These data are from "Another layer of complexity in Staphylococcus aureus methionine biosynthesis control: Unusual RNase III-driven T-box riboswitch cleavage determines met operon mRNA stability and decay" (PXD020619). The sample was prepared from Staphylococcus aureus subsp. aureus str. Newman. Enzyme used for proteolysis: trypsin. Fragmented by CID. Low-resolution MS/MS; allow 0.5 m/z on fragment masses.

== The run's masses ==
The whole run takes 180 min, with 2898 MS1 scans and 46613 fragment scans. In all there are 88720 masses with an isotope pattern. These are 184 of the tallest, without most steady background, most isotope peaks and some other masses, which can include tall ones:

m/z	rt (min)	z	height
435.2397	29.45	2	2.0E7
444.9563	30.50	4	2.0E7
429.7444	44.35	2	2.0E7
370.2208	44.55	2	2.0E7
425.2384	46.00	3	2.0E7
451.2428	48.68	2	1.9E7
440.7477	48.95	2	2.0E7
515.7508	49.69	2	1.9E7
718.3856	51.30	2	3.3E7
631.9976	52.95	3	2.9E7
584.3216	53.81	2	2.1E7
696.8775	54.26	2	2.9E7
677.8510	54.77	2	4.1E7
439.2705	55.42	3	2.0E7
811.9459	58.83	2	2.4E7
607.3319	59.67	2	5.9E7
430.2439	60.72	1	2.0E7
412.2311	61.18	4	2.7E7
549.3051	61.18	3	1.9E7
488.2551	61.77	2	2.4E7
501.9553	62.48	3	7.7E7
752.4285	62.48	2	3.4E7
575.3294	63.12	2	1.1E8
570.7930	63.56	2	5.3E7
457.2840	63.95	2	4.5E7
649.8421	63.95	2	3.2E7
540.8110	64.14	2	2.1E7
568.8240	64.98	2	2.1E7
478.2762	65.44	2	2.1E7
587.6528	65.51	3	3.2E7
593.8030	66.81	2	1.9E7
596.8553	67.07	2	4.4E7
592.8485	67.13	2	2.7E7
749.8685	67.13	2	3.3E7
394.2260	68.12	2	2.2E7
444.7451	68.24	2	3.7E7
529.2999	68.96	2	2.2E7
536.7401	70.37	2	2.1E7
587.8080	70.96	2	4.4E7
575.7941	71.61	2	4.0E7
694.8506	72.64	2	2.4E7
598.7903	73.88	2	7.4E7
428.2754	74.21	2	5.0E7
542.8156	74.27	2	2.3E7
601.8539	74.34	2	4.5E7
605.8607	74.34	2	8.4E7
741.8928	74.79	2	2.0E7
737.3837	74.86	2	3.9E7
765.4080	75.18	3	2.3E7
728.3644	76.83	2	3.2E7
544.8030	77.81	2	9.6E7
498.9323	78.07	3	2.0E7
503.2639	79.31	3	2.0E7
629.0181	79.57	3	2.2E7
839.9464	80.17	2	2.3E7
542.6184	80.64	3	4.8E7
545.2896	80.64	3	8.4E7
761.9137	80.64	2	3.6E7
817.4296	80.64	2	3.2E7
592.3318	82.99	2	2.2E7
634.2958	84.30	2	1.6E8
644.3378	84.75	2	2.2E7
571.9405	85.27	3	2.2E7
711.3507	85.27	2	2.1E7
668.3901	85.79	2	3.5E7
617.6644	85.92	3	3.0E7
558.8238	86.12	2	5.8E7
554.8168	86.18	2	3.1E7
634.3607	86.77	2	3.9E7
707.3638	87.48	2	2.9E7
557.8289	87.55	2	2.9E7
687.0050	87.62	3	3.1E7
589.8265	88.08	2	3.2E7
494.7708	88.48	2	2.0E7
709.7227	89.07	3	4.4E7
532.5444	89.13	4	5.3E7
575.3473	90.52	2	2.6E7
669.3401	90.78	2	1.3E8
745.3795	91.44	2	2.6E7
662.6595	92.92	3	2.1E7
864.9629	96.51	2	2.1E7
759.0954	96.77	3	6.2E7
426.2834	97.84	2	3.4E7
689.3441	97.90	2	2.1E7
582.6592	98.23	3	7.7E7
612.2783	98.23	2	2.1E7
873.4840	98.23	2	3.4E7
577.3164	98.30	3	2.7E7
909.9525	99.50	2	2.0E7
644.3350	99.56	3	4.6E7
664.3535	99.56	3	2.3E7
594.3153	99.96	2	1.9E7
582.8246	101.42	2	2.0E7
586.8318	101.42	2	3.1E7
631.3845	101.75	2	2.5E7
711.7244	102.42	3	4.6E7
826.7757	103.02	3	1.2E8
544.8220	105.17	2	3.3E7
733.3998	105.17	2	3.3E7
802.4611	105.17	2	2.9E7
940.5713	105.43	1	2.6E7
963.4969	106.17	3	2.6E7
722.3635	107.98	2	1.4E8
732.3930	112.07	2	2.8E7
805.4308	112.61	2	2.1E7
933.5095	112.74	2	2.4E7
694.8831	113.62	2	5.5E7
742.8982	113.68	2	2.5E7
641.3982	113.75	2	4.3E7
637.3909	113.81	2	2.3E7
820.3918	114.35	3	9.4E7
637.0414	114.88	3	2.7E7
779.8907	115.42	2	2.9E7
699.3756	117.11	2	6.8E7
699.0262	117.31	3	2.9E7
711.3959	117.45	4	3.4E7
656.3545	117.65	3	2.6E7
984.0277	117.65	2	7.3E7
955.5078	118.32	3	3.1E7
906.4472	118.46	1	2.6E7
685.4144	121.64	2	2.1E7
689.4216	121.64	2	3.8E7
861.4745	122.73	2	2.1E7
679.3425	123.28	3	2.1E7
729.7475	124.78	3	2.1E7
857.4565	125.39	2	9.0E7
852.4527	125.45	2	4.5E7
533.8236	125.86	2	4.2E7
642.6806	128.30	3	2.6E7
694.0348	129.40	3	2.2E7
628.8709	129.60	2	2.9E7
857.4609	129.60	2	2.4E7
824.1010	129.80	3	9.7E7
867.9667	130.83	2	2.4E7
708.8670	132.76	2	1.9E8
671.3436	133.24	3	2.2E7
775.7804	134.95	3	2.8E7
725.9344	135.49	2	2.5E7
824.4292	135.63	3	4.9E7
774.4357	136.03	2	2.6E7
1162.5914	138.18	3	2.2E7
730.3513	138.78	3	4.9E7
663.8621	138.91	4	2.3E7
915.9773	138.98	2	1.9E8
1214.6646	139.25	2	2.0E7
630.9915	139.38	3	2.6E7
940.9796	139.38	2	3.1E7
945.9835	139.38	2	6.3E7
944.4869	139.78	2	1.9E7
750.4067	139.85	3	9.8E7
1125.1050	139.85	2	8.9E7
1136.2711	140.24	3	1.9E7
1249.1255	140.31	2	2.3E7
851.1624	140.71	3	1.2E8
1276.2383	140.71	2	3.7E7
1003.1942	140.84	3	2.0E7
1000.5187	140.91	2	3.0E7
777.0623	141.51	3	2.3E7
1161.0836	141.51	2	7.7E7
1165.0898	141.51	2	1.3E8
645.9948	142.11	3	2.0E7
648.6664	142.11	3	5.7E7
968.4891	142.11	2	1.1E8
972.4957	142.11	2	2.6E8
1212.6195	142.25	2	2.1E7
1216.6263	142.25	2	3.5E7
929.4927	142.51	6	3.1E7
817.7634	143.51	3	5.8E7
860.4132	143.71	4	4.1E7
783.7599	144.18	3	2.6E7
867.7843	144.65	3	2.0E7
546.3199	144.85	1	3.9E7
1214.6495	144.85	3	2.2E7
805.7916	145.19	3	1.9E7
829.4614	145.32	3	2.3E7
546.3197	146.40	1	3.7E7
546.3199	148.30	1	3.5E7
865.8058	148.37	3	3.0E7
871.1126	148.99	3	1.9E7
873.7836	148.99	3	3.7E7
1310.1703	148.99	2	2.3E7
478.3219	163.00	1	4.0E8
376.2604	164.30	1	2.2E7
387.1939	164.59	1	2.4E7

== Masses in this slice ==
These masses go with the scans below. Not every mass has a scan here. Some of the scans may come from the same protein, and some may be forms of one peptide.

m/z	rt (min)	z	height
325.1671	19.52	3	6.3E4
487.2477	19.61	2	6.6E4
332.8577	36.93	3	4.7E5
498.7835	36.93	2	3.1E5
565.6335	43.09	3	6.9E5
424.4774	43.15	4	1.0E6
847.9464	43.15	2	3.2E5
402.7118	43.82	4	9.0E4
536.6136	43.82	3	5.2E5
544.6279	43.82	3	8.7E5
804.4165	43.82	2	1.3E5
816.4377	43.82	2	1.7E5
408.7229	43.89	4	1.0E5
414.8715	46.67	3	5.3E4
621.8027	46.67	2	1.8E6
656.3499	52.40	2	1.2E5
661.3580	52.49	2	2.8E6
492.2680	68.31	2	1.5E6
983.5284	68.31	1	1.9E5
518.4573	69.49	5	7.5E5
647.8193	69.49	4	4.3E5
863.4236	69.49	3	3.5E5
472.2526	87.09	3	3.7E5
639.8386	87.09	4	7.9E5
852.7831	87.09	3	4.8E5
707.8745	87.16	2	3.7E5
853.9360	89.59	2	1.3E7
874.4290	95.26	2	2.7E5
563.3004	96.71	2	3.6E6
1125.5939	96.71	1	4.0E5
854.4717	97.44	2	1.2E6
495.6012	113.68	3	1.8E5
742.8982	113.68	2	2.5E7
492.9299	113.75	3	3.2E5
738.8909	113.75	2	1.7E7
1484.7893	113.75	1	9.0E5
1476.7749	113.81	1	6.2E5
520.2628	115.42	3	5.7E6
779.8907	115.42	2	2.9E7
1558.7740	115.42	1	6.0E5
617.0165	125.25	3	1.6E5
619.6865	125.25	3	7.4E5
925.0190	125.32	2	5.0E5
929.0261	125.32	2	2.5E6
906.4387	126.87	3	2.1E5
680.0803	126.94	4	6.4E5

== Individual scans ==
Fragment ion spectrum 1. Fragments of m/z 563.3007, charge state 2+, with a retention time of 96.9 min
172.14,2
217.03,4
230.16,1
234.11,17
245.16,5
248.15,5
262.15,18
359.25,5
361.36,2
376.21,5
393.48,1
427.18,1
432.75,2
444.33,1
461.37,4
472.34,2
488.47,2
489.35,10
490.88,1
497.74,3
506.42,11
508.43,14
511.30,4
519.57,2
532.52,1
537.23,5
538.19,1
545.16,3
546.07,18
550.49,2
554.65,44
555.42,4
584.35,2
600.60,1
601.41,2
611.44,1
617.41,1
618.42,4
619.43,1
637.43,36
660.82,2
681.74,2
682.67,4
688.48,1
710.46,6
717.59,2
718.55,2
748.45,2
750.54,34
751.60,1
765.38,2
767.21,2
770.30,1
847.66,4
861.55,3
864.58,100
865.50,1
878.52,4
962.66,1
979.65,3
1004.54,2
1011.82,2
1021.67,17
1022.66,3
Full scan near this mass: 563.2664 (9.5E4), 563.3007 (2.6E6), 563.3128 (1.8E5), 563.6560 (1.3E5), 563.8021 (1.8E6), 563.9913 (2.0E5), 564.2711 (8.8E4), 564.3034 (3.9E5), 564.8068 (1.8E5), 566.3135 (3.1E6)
Fragment assignments: 248.15 = y2 | 361.36 = y3 | 508.43 = y4 | 637.43 = y5 | 750.54 = y6 | 864.58 = y7 | 506.42 = y8(2+) | 262.15 = b2 | 376.21 = b3 | 489.35 = b4 | 618.42 = b5 | 878.52 = b7 | 979.65 = b8 | 847.66 = y7-NH3 | 245.16 = b2-NH3 | 359.25 = b3-NH3 | 601.41 = b5-NH3 | 748.45 = b6-NH3 | 861.55 = b7-NH3 | 234.11 = a2 | 461.37 = a4 | 554.65 = prec-H2O(2+) | 751.60 = y6 13C | 865.50 = y7 13C
Suggested sequence: NFNIEFITK 0.99
From: DNA-directed RNA polymerase subunit epsilon (rpoY, Q931U1)

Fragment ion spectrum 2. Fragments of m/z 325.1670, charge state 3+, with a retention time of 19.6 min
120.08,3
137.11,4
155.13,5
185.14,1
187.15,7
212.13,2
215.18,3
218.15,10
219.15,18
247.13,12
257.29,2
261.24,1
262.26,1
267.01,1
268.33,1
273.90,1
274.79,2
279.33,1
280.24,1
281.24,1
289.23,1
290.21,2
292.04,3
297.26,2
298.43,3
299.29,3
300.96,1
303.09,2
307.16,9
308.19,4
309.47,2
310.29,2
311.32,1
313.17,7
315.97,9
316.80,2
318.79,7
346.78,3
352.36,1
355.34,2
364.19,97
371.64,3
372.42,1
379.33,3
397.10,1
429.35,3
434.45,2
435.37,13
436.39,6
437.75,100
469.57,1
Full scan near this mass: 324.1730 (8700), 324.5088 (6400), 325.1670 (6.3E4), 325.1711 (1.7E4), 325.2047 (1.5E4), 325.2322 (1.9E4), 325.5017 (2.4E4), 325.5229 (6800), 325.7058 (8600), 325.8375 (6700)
Fragment assignments: 299.29 = y2 | 364.19 = y5(2+) | 437.75 = y6(2+) | 247.13 = b2 | 120.08 = F immonium
Suggested sequence: VFYQHNR(+10) 0.95
From: DNA-directed RNA polymerase subunit epsilon (rpoY, Q931U1)

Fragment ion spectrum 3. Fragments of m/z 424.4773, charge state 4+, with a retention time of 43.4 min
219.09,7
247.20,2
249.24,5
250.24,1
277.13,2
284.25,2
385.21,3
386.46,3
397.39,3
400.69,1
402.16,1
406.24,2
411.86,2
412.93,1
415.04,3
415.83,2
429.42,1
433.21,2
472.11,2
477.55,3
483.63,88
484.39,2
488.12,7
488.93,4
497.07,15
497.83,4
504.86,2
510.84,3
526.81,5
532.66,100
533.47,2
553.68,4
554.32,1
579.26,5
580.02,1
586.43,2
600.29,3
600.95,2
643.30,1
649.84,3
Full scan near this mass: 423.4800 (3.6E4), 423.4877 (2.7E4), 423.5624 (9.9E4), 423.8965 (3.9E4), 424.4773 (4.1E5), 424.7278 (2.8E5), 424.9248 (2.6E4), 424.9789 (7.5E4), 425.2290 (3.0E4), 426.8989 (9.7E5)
Fragment assignments: 397.39 = y3 | 510.84 = y8(2+) | 579.26 = y9(2+) | 483.63 = y11(3+) | 532.66 = y12(3+) | 247.20 = b2 | 600.29 = b9(2+) | 649.84 = b10(2+) | 219.09 = a2
Suggested sequence: VFYQHNR(+10)DEVIVR(+10) 0.99
From: DNA-directed RNA polymerase subunit epsilon (rpoY, Q931U1)

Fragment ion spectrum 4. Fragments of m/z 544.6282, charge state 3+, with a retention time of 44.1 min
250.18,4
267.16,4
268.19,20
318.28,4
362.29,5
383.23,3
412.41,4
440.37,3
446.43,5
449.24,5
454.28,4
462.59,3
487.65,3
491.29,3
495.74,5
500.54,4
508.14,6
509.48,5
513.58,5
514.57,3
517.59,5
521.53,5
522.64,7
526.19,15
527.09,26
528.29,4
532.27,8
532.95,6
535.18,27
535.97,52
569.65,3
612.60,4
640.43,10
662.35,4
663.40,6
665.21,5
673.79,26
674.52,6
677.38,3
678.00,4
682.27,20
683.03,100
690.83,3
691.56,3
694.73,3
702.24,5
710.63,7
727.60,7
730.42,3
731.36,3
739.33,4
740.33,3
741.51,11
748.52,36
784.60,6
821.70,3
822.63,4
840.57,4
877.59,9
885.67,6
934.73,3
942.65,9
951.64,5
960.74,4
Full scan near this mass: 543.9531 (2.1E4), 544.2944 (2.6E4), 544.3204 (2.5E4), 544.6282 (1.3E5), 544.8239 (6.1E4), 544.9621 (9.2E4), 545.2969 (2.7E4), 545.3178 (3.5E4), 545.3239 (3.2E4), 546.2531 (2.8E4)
Fragment assignments: 268.19 = y2 | 383.23 = y3 | 640.43 = y5 | 741.51 = y6 | 840.57 = y7 | 748.52 = y12(2+) | 527.09 = b4 | 663.40 = b5 | 683.03 = b11(2+) | 673.79 = b11-H2O(2+) | 528.29 = b4 13C
Suggested sequence: K(+8)DQFK(+8)EVTQEDLK(+8) 0.99
From: Alkyl hydroperoxide reductase C (ahpC, P0A0B5)

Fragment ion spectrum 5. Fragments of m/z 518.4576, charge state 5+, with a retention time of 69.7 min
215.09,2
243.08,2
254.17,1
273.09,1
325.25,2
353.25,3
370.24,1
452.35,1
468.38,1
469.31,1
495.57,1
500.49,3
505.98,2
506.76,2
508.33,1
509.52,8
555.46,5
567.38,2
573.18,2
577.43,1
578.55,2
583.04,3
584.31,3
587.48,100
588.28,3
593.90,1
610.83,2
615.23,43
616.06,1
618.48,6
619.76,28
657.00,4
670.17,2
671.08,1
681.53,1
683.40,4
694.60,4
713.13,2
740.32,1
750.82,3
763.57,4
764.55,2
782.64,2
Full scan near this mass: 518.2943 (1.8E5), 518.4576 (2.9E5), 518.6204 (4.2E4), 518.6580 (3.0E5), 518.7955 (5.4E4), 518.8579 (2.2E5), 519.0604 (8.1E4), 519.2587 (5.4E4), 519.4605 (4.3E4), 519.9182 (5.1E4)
Fragment assignments: 618.48 = y15(3+) | 243.08 = b2 | 583.04 = b10(2+) | 587.48 = b15(3+) | 353.25 = b4-H2O | 215.09 = a2
Suggested sequence: LEGAHLDYEK(+8)ENSEHFNVEIAK(+8) 0.99
From: DNA-directed RNA polymerase subunit epsilon (rpoY, Q931U1)

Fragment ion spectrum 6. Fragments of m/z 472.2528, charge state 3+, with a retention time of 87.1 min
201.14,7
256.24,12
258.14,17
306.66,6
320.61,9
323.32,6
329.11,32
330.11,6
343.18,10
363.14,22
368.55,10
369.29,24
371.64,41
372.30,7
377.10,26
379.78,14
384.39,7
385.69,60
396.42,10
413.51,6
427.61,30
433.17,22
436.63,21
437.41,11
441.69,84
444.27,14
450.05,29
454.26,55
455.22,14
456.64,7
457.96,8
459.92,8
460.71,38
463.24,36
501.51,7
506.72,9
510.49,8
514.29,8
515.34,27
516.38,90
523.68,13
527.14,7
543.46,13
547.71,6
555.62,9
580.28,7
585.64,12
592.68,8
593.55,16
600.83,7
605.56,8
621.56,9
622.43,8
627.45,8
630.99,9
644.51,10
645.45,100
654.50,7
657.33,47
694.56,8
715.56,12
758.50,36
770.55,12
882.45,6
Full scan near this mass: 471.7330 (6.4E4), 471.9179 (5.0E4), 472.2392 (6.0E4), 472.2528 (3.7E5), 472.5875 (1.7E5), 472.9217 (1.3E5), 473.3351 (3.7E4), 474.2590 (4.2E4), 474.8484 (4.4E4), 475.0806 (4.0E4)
Fragment assignments: 256.24 = y2 | 369.29 = y3 | 516.38 = y4 | 645.45 = y5 | 323.32 = y5(2+) | 758.50 = y6 | 379.78 = y6(2+) | 510.49 = y8(2+) | 657.33 = b5 | 329.11 = b5(2+) | 770.55 = b6 | 385.69 = b6(2+) | 523.68 = b8(2+) | 580.28 = b9(2+) | 630.99 = b10(2+) | 627.45 = y5-H2O | 501.51 = y8-H2O(2+) | 882.45 = b7-NH3
Suggested sequence: DR(+10)NFNIEFITK(+8) 0.99
From: DNA-directed RNA polymerase subunit epsilon (rpoY, Q931U1)

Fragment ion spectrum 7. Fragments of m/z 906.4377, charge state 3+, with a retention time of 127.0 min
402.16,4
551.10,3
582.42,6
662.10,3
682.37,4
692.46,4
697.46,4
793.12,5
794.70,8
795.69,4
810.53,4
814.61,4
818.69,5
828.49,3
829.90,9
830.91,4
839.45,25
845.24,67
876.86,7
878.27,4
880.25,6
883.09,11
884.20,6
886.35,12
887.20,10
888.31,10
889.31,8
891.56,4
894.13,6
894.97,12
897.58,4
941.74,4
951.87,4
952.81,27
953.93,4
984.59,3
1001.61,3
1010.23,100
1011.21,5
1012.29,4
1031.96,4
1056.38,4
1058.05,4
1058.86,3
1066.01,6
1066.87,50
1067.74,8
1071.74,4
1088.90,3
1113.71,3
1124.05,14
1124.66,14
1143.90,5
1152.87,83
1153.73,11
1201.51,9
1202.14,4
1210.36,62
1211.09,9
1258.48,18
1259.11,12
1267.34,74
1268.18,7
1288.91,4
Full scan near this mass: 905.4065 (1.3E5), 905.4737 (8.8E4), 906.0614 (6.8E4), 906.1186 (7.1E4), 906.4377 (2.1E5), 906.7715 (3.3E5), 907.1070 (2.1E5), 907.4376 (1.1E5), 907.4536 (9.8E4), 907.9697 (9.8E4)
Fragment assignments: 582.42 = y4 | 697.46 = y5 | 810.53 = y6 | 794.70 = y12(2+) | 829.90 = y13(2+) | 952.81 = y15(2+) | 1010.23 = y16(2+) | 1066.87 = y17(2+) | 1152.87 = y19(2+) | 1210.36 = y20(2+) | 1267.34 = y21(2+) | 883.09 = y22(3+) | 682.37 = b7-NH3 | 845.24 = b15(2+) or y21(3+) | 1201.51 = y20-H2O(2+) or y20-NH3(2+) | 1258.48 = y21-H2O(2+) or y21-NH3(2+)
Suggested sequence: ALNDGDIDMNAFQHFAFLDQYK(+8)K(+8) 0.99
From: Lipoprotein (NWMN_0428, A0A0H3K722)

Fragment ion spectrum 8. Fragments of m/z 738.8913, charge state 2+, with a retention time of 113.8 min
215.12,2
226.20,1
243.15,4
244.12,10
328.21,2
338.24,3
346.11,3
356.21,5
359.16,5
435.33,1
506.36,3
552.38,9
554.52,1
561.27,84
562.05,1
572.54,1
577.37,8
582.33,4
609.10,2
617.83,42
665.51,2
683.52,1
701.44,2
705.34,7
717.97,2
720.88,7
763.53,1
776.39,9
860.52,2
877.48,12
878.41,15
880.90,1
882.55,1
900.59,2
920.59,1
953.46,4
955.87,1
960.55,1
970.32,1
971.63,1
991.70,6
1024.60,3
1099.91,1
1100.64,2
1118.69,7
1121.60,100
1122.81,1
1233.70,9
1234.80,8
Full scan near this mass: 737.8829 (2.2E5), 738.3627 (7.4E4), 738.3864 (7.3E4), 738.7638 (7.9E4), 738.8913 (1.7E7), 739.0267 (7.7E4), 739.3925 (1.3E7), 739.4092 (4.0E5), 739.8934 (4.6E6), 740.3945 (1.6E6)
Fragment assignments: 244.12 = y2 | 359.16 = y3 | 506.36 = y4 | 577.37 = y5 | 705.34 = y6 | 776.39 = y7 | 877.48 = y8 | 1024.60 = y9 | 1121.60 = y10 | 561.27 = y10(2+) | 617.83 = y11(2+) | 243.15 = b2 | 356.21 = b3 | 701.44 = b6 | 900.59 = b8 | 1118.69 = b10 | 1233.70 = b11 | 860.52 = y8-NH3 | 552.38 = y10-H2O(2+) | 338.24 = b3-H2O | 582.33 = b5-H2O | 953.46 = b9-H2O
Suggested sequence: EILPFTAQAFDPK 0.99
From: Alkyl hydroperoxide reductase C (ahpC, P0A0B5)

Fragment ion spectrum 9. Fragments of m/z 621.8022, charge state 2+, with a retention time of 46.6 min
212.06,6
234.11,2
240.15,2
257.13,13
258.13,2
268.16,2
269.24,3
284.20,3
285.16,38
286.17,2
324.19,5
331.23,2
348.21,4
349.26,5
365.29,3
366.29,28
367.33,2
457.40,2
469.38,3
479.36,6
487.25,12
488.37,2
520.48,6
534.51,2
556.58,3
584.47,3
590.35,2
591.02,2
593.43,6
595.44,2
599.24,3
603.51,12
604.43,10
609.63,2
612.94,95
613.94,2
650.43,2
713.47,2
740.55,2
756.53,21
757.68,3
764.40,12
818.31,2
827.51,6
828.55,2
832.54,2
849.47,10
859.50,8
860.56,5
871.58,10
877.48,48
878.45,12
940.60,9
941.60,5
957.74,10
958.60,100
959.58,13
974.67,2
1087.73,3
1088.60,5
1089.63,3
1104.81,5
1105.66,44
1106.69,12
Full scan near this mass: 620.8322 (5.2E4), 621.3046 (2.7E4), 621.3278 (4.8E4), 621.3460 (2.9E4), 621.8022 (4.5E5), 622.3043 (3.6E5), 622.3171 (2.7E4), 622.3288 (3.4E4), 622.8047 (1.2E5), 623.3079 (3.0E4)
Fragment assignments: 269.24 = y2 | 366.29 = y3 | 479.36 = y4 | 593.43 = y5 | 756.53 = y6 | 871.58 = y7 | 958.60 = y8 | 1105.66 = y9 | 285.16 = b2 | 487.25 = b4 | 650.43 = b5 | 764.40 = b6 | 877.48 = b7 | 348.21 = y3-H2O | 349.26 = y3-NH3 | 940.60 = y8-H2O | 1087.73 = y9-H2O | 268.16 = b2-NH3 | 469.38 = b4-H2O | 859.50 = b7-H2O | 257.13 = a2 | 849.47 = a7 | 612.94 = prec-H2O(2+) | 367.33 = y3 13C | 488.37 = b4 13C | 757.68 = y6 13C | 878.45 = b7 13C | 959.58 = y8 13C | 1106.69 = y9 13C
Suggested sequence: HFSDYNLPNK(+8) 0.99
From: Lipoprotein (NWMN_0428, A0A0H3K722)

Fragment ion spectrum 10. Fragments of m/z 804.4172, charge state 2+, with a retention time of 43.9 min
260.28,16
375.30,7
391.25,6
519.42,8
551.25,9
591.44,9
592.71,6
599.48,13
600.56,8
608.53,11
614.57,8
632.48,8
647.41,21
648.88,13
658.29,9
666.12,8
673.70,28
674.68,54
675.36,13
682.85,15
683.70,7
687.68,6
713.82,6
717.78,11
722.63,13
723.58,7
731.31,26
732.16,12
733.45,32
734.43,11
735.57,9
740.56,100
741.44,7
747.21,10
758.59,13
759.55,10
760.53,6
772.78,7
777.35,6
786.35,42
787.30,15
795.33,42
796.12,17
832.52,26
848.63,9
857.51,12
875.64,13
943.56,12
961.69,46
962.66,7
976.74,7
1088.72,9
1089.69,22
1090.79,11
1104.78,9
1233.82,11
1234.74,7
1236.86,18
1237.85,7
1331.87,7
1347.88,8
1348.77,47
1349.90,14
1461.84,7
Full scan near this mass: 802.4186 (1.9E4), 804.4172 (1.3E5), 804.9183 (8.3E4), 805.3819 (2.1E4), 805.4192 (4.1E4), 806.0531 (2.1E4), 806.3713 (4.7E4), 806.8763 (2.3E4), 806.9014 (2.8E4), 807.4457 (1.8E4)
Fragment assignments: 260.28 = y2 | 375.30 = y3 | 632.48 = y5 | 733.45 = y6 | 832.52 = y7 | 961.69 = y8 | 1089.69 = y9 | 1236.86 = y10 | 740.56 = y12(2+) | 519.42 = b4 | 647.41 = b5 | 875.64 = b7 | 976.74 = b8 | 1104.78 = b9 | 1233.82 = b10 | 1348.77 = b11 | 943.56 = y8-H2O | 1347.88 = y11-NH3 | 857.51 = b7-H2O | 795.33 = prec-H2O(2+) | 734.43 = y6 13C | 962.66 = y8 13C | 1090.79 = y9 13C | 1234.74 = b10 13C | 1237.85 = y10 13C | 1349.90 = b11 13C
Suggested sequence: KDQFKEVTQEDLK 0.99
From: Alkyl hydroperoxide reductase C (ahpC, P0A0B5)

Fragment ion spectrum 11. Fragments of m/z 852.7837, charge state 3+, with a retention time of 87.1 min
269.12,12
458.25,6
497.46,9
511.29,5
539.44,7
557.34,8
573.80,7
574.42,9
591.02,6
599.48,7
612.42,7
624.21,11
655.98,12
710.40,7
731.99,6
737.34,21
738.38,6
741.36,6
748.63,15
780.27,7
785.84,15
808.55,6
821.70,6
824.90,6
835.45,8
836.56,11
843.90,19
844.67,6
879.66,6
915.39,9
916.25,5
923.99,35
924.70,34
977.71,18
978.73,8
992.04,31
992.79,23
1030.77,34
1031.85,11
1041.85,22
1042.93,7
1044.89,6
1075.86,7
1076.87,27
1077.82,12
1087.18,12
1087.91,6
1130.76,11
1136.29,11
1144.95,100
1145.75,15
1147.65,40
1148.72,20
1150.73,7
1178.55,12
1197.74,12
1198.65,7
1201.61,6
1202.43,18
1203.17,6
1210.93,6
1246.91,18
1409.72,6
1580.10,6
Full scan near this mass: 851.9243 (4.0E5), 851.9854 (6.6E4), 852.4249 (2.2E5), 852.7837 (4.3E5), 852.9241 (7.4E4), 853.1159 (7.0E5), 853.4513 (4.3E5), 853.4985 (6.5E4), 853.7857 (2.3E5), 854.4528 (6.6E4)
Fragment assignments: 269.12 = y2 | 497.46 = y4 | 612.42 = y5 | 748.63 = y6 | 977.71 = y8 | 1076.87 = y9 | 1147.65 = y10 | 1246.91 = y11 | 624.21 = y11(2+) | 737.34 = y13(2+) | 923.99 = y16(2+) | 992.04 = y17(2+) | 1041.85 = y18(2+) | 1178.55 = y21(2+) | 574.42 = b6 | 710.40 = b7 | 1197.74 = b11 | 599.48 = b11(2+) | 655.98 = b12(2+) | 741.36 = b14(2+) | 1580.10 = b15 | 1030.77 = b19(2+) | 1087.18 = b20(2+) | 1144.95 = b21(2+) | 1130.76 = y10-NH3 | 915.39 = y16-H2O(2+) | 458.25 = b5-NH3 | 557.34 = b6-NH3 | 978.73 = y8 13C | 1077.82 = y9 13C | 1148.72 = y10 13C | 1198.65 = b11 13C
Suggested sequence: SNSDAVK(+8)PYINIVAVNDK(+8)DLDNK(+8) 0.99
From: Lipoprotein (NWMN_0428, A0A0H3K722)

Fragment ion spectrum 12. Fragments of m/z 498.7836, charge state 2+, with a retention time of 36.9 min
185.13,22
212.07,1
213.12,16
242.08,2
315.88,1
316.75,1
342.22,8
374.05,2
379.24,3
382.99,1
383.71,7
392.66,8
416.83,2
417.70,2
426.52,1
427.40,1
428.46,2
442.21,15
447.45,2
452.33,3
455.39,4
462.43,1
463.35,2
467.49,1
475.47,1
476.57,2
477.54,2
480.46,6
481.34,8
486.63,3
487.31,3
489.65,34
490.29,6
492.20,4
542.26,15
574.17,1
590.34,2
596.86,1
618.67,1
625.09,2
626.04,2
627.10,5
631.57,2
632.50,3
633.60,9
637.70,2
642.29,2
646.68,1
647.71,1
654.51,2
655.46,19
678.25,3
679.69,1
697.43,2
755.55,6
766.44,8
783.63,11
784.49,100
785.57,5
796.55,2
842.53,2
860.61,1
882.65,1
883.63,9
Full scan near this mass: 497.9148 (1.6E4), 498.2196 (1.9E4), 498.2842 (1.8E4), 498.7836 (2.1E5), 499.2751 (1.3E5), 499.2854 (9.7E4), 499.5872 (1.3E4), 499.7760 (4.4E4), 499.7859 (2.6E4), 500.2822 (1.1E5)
Fragment assignments: 242.08 = y2 | 379.24 = y3 | 542.26 = y4 | 655.46 = y5 | 784.49 = y6 | 883.63 = y7 | 442.21 = y7(2+) | 213.12 = b2 | 342.22 = b3 | 455.39 = b4 | 755.55 = b6 | 842.53 = b7 | 766.44 = y6-H2O | 185.13 = a2 | 489.65 = prec-H2O(2+) | 785.57 = y6 13C
Suggested sequence: IVELYHSK(+8) 0.99
From: Lipoprotein (NWMN_0428, A0A0H3K722)

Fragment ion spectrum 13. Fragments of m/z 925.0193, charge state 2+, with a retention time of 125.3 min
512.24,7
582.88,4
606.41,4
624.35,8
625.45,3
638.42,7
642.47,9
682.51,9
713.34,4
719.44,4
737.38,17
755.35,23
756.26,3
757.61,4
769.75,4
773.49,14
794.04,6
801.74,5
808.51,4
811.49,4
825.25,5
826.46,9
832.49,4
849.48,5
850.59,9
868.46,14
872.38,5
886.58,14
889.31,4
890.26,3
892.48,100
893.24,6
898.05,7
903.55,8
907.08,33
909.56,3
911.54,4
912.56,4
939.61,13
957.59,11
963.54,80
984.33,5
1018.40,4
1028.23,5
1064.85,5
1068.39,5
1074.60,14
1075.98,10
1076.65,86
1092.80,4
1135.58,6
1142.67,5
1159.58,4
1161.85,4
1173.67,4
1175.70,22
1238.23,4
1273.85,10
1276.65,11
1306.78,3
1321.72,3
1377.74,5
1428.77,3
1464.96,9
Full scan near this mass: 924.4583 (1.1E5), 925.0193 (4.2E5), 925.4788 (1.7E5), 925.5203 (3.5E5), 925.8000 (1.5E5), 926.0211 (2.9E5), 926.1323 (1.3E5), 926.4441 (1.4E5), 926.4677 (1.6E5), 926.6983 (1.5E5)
Fragment assignments: 512.24 = y4 | 682.51 = y6 | 892.48 = y8 | 963.54 = y9 | 1076.65 = y10 | 1175.70 = y11 | 1276.65 = y12 | 1377.74 = y13 | 1464.96 = y14 | 773.49 = b8 | 886.58 = b9 | 957.59 = b10 | 755.35 = b8-H2O | 939.61 = b10-H2O | 868.46 = b9-H2O or y17(2+) | 756.26 = b8-H2O 13C
Suggested sequence: ISALSTTVLAPLGIYSDK 0.99
From: Lipoprotein (NWMN_0428, A0A0H3K722)

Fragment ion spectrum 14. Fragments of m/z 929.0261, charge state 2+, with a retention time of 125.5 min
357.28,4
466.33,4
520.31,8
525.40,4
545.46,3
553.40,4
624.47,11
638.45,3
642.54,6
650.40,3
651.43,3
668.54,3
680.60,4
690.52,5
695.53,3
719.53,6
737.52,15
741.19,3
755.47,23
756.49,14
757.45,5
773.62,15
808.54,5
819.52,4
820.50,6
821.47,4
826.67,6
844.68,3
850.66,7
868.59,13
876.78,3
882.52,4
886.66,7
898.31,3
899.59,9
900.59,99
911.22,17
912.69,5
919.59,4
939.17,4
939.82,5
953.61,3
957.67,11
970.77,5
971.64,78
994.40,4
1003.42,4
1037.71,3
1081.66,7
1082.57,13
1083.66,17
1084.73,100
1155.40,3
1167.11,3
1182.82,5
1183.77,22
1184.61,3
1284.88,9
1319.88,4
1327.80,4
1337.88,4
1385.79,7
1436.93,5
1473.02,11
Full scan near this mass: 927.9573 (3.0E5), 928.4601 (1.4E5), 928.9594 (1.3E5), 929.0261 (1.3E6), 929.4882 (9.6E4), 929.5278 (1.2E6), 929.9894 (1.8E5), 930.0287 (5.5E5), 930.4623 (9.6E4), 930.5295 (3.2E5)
Relative to scan 13, the neutral mass is about 8.01 Da heavier. Shared peaks include that scan's b8, b9 and b10. Shifted by that mass: that scan's y4 to 520.31, y6 to 690.52, y8 to 900.59, y9 to 971.64, y10 to 1084.73.
Fragment assignments: 357.28 = y3 | 520.31 = y4 | 690.52 = y6 | 900.59 = y8 | 971.64 = y9 | 1084.73 = y10 | 1183.77 = y11 | 1284.88 = y12 | 1385.79 = y13 | 773.62 = b8 | 886.66 = b9 | 957.67 = b10 | 1337.88 = b14 | 882.52 = y8-H2O | 953.61 = y9-H2O | 755.47 = b8-H2O | 868.59 = b9-H2O | 1319.88 = b14-H2O | 545.46 = a6 | 1473.02 = y14 or a15 | 756.49 = b8-H2O 13C | 1184.61 = y11 13C
Suggested sequence: ISALSTTVLAPLGIYSDK(+8) 0.99
From: Lipoprotein (NWMN_0428, A0A0H3K722)

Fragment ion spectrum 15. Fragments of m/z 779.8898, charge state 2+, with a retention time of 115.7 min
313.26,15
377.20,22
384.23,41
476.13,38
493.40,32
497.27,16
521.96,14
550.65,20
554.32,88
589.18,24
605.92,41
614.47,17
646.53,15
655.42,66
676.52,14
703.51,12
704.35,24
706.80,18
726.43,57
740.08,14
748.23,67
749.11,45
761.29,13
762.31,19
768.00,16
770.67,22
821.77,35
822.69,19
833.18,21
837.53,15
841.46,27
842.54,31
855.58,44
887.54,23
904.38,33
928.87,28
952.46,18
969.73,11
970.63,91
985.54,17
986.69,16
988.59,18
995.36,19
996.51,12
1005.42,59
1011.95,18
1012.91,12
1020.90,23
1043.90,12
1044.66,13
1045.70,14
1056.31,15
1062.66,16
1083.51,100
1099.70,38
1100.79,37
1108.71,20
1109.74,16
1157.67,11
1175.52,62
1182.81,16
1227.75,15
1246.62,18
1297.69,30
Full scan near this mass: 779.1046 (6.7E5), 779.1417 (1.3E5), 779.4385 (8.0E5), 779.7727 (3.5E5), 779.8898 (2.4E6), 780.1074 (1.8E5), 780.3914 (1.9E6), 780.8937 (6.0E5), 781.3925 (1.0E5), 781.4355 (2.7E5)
Fragment assignments: 313.26 = y2 | 384.23 = y3 | 497.27 = y4 | 554.32 = y5 | 655.42 = y6 | 726.43 = y7 | 855.58 = y8 | 970.63 = y9 | 1083.51 = y10 | 1297.69 = y12 | 377.20 = b3 | 476.13 = b4 | 589.18 = b5 | 704.35 = b6 | 904.38 = b8 | 1005.42 = b9 | 1175.52 = b11 | 1246.62 = b12 | 952.46 = y9-H2O
Suggested sequence: NFDVLDEATGLAQR(+10) 0.99
From: Alkyl hydroperoxide reductase C (ahpC, P0A0B5)

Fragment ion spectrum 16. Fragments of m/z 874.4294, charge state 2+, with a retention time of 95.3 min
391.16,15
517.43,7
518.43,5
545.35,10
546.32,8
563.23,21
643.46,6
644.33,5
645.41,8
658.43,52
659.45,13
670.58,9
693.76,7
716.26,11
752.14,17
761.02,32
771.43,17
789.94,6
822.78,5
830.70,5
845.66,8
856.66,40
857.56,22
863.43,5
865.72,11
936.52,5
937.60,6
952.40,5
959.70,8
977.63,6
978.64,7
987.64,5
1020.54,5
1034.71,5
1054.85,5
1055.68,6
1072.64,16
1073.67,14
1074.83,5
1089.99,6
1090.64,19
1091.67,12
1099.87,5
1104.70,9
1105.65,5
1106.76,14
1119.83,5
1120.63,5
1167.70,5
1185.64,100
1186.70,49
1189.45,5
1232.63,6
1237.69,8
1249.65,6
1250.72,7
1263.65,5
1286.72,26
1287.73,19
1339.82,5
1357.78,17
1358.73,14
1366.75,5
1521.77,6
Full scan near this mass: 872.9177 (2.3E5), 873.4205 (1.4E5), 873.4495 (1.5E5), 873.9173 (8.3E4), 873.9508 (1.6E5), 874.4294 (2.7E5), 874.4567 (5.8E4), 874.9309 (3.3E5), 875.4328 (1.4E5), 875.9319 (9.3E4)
Fragment assignments: 658.43 = y5 | 771.43 = y6 | 987.64 = y8 | 1185.64 = y10 | 1286.72 = y11 | 1357.78 = y12 | 761.02 = y13(2+) | 391.16 = b3 | 563.23 = b5 | 977.63 = b9 | 1090.64 = b10 | 1167.70 = y10-H2O | 1339.82 = y12-H2O | 670.58 = y12-H2O(2+) | 752.14 = y13-H2O(2+) | 545.35 = b5-H2O | 643.46 = b6-NH3 | 1072.64 = b10-H2O | 865.72 = prec-H2O(2+) | 659.45 = y5 13C | 1091.67 = b10 13C | 1186.70 = y10 13C | 1287.73 = y11 13C | 1358.73 = y12 13C
Suggested sequence: NLYATPTSELPFDNR(+10) 0.90
From: Metallo-beta-lactamase superfamily protein (NWMN_2512, A0A0H3KAL6)

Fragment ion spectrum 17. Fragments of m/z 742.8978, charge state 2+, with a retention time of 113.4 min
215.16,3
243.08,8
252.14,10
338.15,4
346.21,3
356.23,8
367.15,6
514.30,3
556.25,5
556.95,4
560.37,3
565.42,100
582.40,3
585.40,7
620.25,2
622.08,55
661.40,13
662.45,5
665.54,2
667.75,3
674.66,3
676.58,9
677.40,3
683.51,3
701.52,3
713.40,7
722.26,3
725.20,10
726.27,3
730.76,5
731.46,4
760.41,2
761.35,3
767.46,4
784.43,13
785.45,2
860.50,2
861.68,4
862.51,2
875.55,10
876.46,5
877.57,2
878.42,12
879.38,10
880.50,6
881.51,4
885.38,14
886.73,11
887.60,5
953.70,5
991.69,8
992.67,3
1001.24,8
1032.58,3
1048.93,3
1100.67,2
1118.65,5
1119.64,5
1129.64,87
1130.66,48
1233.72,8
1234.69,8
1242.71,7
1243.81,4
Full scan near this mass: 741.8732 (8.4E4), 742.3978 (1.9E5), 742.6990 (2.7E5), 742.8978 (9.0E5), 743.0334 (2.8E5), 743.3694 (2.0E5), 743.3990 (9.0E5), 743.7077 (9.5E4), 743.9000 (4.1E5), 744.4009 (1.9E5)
Relative to scan 8, this peptide measures about 8.01 Da heavier. Recurring here: scan 8's b2, b3, b6, b10 and b11. Moved by the same mass: that scan's y2 to 252.14, y3 to 367.15, y4 to 514.30, y5 to 585.40, y6 to 713.40.
Fragment assignments: 252.14 = y2 | 367.15 = y3 | 514.30 = y4 | 585.40 = y5 | 713.40 = y6 | 784.43 = y7 | 885.38 = y8 | 1032.58 = y9 | 1129.64 = y10 | 565.42 = y10(2+) | 1242.71 = y11 | 622.08 = y11(2+) | 243.08 = b2 | 356.23 = b3 | 701.52 = b6 | 1118.65 = b10 | 1233.72 = b11 | 767.46 = y7-NH3 | 338.15 = b3-H2O | 582.40 = b5-H2O | 683.51 = b6-H2O | 1100.67 = b10-H2O | 215.16 = a2 | 785.45 = y7 13C | 1119.64 = b10 13C | 1130.66 = y10 13C | 1234.69 = b11 13C | 1243.81 = y11 13C
Suggested sequence: EILPFTAQAFDPK(+8) 0.99
From: Alkyl hydroperoxide reductase C (ahpC, P0A0B5)

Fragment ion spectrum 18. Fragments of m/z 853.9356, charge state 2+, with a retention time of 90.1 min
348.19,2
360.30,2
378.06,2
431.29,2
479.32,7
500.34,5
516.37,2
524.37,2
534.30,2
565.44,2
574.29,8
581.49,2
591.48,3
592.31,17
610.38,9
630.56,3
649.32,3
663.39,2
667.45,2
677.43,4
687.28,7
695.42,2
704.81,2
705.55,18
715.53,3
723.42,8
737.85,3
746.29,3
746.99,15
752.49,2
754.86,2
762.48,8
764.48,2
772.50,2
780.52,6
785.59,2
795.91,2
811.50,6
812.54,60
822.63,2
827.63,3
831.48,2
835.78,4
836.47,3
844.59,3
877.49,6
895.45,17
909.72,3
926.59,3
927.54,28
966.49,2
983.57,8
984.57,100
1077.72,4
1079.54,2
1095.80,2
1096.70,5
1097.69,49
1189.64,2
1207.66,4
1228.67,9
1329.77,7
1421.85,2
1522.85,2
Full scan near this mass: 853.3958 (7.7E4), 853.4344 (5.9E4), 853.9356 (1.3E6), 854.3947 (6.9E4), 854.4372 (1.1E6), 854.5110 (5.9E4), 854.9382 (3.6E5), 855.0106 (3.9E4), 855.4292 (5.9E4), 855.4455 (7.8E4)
Fragment assignments: 500.34 = y4 | 715.53 = y6 | 812.54 = y7 | 927.54 = y8 | 984.57 = y9 | 1097.69 = y10 | 1228.67 = y11 | 1329.77 = y12 | 746.99 = y13(2+) | 479.32 = b4 | 610.38 = b5 | 723.42 = b6 | 780.52 = b7 | 895.45 = b8 | 1079.54 = b10 | 1207.66 = b11 | 1421.85 = b13 | 1522.85 = b14 | 360.30 = b3-H2O | 592.31 = b5-H2O | 705.55 = b6-H2O | 762.48 = b7-H2O | 877.49 = b8-H2O | 1189.64 = b11-H2O | 752.49 = a7
Suggested sequence: ITYTMIGDPSQTITR(+10) 0.99
From: Alkyl hydroperoxide reductase C (ahpC, P0A0B5)

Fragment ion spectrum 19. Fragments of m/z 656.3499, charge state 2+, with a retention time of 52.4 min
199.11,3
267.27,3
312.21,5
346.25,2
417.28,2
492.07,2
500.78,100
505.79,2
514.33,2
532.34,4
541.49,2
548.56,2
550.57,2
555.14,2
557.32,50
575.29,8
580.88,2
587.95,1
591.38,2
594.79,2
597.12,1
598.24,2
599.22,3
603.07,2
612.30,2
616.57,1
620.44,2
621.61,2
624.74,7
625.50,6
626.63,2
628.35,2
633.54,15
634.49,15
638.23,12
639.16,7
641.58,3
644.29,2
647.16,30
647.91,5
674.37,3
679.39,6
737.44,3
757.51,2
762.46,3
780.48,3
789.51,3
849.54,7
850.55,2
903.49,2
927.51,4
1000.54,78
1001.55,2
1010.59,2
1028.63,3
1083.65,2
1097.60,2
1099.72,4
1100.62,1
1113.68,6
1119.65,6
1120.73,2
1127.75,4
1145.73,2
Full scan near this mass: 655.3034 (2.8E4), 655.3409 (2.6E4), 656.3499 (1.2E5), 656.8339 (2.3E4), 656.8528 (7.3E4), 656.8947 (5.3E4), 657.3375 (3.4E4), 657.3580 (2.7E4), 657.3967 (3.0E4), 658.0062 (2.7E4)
Fragment assignments: 575.29 = y5 | 674.37 = y6 | 789.51 = y7 | 903.49 = y8 | 1000.54 = y9 | 500.78 = y9(2+) | 1113.68 = y10 | 557.32 = y10(2+) | 199.11 = b2 | 312.21 = b3 | 638.23 = b6 | 737.44 = b7 | 1119.65 = b11-H2O | 647.16 = prec-H2O(2+) | 639.16 = b6 13C | 1001.55 = y9 13C | 1120.73 = b11-H2O 13C
Suggested sequence: VVIPNDVSNQAR 0.90
From: Lipoprotein (NWMN_0428, A0A0H3K722)

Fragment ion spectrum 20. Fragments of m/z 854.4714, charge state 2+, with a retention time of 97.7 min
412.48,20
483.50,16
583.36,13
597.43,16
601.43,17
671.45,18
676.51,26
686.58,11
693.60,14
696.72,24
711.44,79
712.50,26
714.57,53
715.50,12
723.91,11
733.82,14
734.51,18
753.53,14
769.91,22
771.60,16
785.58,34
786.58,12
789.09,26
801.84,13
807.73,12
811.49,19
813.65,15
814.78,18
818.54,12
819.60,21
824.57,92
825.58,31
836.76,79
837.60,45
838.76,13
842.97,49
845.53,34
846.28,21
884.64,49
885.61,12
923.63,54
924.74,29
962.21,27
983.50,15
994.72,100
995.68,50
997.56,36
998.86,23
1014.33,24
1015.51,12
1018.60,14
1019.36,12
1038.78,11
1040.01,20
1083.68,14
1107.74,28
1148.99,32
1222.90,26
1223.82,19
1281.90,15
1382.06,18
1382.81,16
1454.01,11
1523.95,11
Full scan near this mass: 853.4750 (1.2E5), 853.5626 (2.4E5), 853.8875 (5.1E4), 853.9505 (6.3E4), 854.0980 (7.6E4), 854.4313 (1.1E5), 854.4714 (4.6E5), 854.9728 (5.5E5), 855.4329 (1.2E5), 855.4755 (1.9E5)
Fragment assignments: 483.50 = y5 | 597.43 = y6 | 711.44 = y7 | 824.57 = y8 | 923.63 = y9 | 994.72 = y10 | 1107.74 = y11 | 1222.90 = y12 | 1523.95 = y15 | 601.43 = b6 | 714.57 = b7 | 785.58 = b8 | 884.64 = b9 | 997.56 = b10 | 583.36 = b6-H2O | 686.58 = a7 | 845.53 = prec-H2O(2+) | 712.50 = y7 13C | 715.50 = b7 13C | 786.58 = b8 13C | 825.58 = y8 13C | 885.61 = b9 13C | 924.74 = y9 13C | 995.68 = y10 13C | 1223.82 = y12 13C
Suggested sequence: ALSDVDIAVINNGVATK(+8) 0.99
From: Lipoprotein (NWMN_0428, A0A0H3K722)

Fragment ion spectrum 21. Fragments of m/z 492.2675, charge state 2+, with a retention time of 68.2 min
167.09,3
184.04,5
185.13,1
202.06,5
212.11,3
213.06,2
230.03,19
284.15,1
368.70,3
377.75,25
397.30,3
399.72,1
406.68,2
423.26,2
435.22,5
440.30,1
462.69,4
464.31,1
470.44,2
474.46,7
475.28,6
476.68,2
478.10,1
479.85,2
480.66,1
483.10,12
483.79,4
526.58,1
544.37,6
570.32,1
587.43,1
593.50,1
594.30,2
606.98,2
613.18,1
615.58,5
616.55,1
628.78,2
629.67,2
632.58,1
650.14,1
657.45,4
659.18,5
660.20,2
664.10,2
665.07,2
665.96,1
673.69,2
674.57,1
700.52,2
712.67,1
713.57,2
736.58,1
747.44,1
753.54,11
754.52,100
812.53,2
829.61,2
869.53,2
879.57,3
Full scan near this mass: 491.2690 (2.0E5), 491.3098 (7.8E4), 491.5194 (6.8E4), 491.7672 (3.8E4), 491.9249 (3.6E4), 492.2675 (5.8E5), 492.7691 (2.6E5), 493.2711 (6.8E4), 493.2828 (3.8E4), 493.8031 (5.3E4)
Fragment assignments: 397.30 = y3 | 544.37 = y4 | 657.45 = y5 | 754.52 = y6 | 377.75 = y6(2+) | 869.53 = y7 | 435.22 = y7(2+) | 230.03 = b2 | 212.11 = b2-H2O | 423.26 = b4-NH3 | 202.06 = a2 | 483.10 = prec-H2O(2+)
Suggested sequence: NDPIFLEK(+8) 0.99
From: Lipoprotein (NWMN_0428, A0A0H3K722)

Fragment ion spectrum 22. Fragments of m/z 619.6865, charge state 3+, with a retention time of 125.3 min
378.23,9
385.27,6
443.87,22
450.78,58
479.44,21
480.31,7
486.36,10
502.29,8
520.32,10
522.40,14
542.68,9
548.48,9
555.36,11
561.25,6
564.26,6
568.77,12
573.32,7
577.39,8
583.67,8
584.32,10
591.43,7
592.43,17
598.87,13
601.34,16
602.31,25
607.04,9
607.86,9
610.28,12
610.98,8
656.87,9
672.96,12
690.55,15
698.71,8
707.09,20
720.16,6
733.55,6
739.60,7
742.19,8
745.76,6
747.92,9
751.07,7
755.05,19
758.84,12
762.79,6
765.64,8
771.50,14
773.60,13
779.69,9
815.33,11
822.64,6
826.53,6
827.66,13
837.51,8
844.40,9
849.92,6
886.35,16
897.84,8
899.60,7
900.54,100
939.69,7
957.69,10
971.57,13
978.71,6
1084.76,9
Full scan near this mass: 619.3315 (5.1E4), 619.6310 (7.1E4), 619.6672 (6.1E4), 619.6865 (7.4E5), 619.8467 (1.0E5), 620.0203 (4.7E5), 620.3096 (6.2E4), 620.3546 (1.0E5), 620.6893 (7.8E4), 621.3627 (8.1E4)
The same neutral mass as scan 14, in a different charge state and at about the same time. The peaks in common include that scan's b8, b10, y4, y6, y8, y9 and y10.
Fragment assignments: 520.32 = y4 | 690.55 = y6 | 900.54 = y8 | 450.78 = y8(2+) | 971.57 = y9 | 486.36 = y9(2+) | 1084.76 = y10 | 592.43 = y11(2+) | 385.27 = b4 | 573.32 = b6 | 773.60 = b8 | 443.87 = b9(2+) | 957.69 = b10 | 479.44 = b10(2+) | 751.07 = b15(2+) | 502.29 = y4-H2O | 555.36 = b6-H2O | 742.19 = b15-H2O(2+)
Suggested sequence: ISALSTTVLAPLGIYSDK(+8) 0.90
From: Lipoprotein (NWMN_0428, A0A0H3K722)

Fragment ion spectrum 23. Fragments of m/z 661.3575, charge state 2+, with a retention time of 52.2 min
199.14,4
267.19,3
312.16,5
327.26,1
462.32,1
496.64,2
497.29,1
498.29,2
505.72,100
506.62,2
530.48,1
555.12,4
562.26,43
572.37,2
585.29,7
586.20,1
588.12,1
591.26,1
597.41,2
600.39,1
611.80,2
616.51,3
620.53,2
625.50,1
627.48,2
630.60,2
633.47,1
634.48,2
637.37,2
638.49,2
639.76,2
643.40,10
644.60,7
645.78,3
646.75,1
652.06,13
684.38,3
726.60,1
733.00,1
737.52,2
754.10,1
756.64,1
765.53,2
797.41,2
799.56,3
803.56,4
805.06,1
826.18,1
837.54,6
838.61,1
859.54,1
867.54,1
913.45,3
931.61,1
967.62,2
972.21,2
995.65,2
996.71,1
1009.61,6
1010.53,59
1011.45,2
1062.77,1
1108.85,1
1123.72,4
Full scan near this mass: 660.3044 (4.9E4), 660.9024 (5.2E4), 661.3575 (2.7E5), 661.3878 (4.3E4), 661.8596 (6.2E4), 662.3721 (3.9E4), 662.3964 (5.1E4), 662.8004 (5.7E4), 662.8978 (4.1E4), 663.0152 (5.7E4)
Compared with scan 19, this peptide measures about 10.02 Da heavier. Shared peaks include scan 19's b2, b3 and b6. Moved by the same mass: scan 19's y5 to 585.29, y6 to 684.38, y7 to 799.56, y8 to 913.45, y9 to 1010.53.
Fragment assignments: 498.29 = y4 | 585.29 = y5 | 684.38 = y6 | 799.56 = y7 | 913.45 = y8 | 1010.53 = y9 | 505.72 = y9(2+) | 1123.72 = y10 | 562.26 = y10(2+) | 199.14 = b2 | 312.16 = b3 | 638.49 = b6 | 652.06 = prec-H2O(2+) | 586.20 = y5 13C | 1011.45 = y9 13C
Suggested sequence: VVIPNDVSNQAR(+10) 0.99
From: Lipoprotein (NWMN_0428, A0A0H3K722)

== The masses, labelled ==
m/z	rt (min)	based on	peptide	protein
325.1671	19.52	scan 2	VFYQHNR(+10)	rpoY
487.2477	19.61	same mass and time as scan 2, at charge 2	VFYQHNR(+10)	rpoY
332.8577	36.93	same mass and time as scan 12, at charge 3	IVELYHSK(+8)	Lipoprotein (A0A0H3K722)
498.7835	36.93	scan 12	IVELYHSK(+8)	Lipoprotein (A0A0H3K722)
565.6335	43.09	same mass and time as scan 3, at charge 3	VFYQHNR(+10)DEVIVR(+10)	rpoY
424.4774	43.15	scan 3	VFYQHNR(+10)DEVIVR(+10)	rpoY
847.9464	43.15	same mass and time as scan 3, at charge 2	VFYQHNR(+10)DEVIVR(+10)	rpoY
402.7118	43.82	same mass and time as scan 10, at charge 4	KDQFKEVTQEDLK	ahpC
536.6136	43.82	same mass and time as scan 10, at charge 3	KDQFKEVTQEDLK	ahpC
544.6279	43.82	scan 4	K(+8)DQFK(+8)EVTQEDLK(+8)	ahpC
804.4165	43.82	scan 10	KDQFKEVTQEDLK	ahpC
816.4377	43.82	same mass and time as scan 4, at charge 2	K(+8)DQFK(+8)EVTQEDLK(+8)	ahpC
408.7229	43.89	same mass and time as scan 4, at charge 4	K(+8)DQFK(+8)EVTQEDLK(+8)	ahpC
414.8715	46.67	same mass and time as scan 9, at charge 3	HFSDYNLPNK(+8)	Lipoprotein (A0A0H3K722)
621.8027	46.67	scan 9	HFSDYNLPNK(+8)	Lipoprotein (A0A0H3K722)
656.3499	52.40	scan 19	VVIPNDVSNQAR	Lipoprotein (A0A0H3K722)
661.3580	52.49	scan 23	VVIPNDVSNQAR(+10)	Lipoprotein (A0A0H3K722)
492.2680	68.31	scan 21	NDPIFLEK(+8)	Lipoprotein (A0A0H3K722)
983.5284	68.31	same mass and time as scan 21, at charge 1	NDPIFLEK(+8)	Lipoprotein (A0A0H3K722)
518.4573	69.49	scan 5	LEGAHLDYEK(+8)ENSEHFNVEIAK(+8)	rpoY
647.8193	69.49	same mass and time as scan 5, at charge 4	LEGAHLDYEK(+8)ENSEHFNVEIAK(+8)	rpoY
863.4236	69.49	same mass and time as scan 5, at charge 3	LEGAHLDYEK(+8)ENSEHFNVEIAK(+8)	rpoY
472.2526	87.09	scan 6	DR(+10)NFNIEFITK(+8)	rpoY
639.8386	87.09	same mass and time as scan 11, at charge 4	SNSDAVK(+8)PYINIVAVNDK(+8)DLDNK(+8)	Lipoprotein (A0A0H3K722)
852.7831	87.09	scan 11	SNSDAVK(+8)PYINIVAVNDK(+8)DLDNK(+8)	Lipoprotein (A0A0H3K722)
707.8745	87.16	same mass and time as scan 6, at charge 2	DR(+10)NFNIEFITK(+8)	rpoY
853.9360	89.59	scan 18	ITYTMIGDPSQTITR(+10)	ahpC
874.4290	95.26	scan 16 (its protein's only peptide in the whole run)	NLYATPTSELPFDNR(+10)	Metallo-beta-lactamase superfamily protein (A0A0H3KAL6) (rests on one peptide)
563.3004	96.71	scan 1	NFNIEFITK	rpoY
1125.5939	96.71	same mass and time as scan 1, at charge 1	NFNIEFITK	rpoY
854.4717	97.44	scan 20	ALSDVDIAVINNGVATK(+8)	Lipoprotein (A0A0H3K722)
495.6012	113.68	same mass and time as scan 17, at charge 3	EILPFTAQAFDPK(+8)	ahpC
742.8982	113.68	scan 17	EILPFTAQAFDPK(+8)	ahpC
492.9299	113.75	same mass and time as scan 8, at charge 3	EILPFTAQAFDPK	ahpC
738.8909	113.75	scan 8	EILPFTAQAFDPK	ahpC
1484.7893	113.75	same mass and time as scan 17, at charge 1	EILPFTAQAFDPK(+8)	ahpC
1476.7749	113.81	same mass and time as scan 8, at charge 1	EILPFTAQAFDPK	ahpC
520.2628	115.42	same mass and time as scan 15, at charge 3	NFDVLDEATGLAQR(+10)	ahpC
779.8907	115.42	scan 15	NFDVLDEATGLAQR(+10)	ahpC
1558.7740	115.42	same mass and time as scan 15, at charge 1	NFDVLDEATGLAQR(+10)	ahpC
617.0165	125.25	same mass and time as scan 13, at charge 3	ISALSTTVLAPLGIYSDK	Lipoprotein (A0A0H3K722)
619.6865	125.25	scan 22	ISALSTTVLAPLGIYSDK(+8)	Lipoprotein (A0A0H3K722)
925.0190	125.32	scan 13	ISALSTTVLAPLGIYSDK	Lipoprotein (A0A0H3K722)
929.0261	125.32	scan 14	ISALSTTVLAPLGIYSDK(+8)	Lipoprotein (A0A0H3K722)
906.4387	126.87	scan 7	ALNDGDIDMNAFQHFAFLDQYK(+8)K(+8)	Lipoprotein (A0A0H3K722)
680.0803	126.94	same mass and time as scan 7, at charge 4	ALNDGDIDMNAFQHFAFLDQYK(+8)K(+8)	Lipoprotein (A0A0H3K722)

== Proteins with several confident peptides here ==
- Scans 1, 2, 3, 5 and 6: 5 peptides of DNA-directed RNA polymerase subunit epsilon (rpoY, Q931U1). These scans cover residues 6-18 and 40-72 of its 72 residues.
- Scans 4, 8, 10, 15, 17 and 18: 4 peptides of Alkyl hydroperoxide reductase C (ahpC, P0A0B5). These scans cover residues 7-32 and 94-122 of its 189 residues.
- Scans 7, 9, 11, 12, 13, 14, 19, 20, 21, 22 and 23: 8 peptides of Lipoprotein (NWMN_0428, A0A0H3K722). These scans cover residues 56-88, 95-112, 125-136, 182-198, 205-235 and 240-247 of its 280 residues.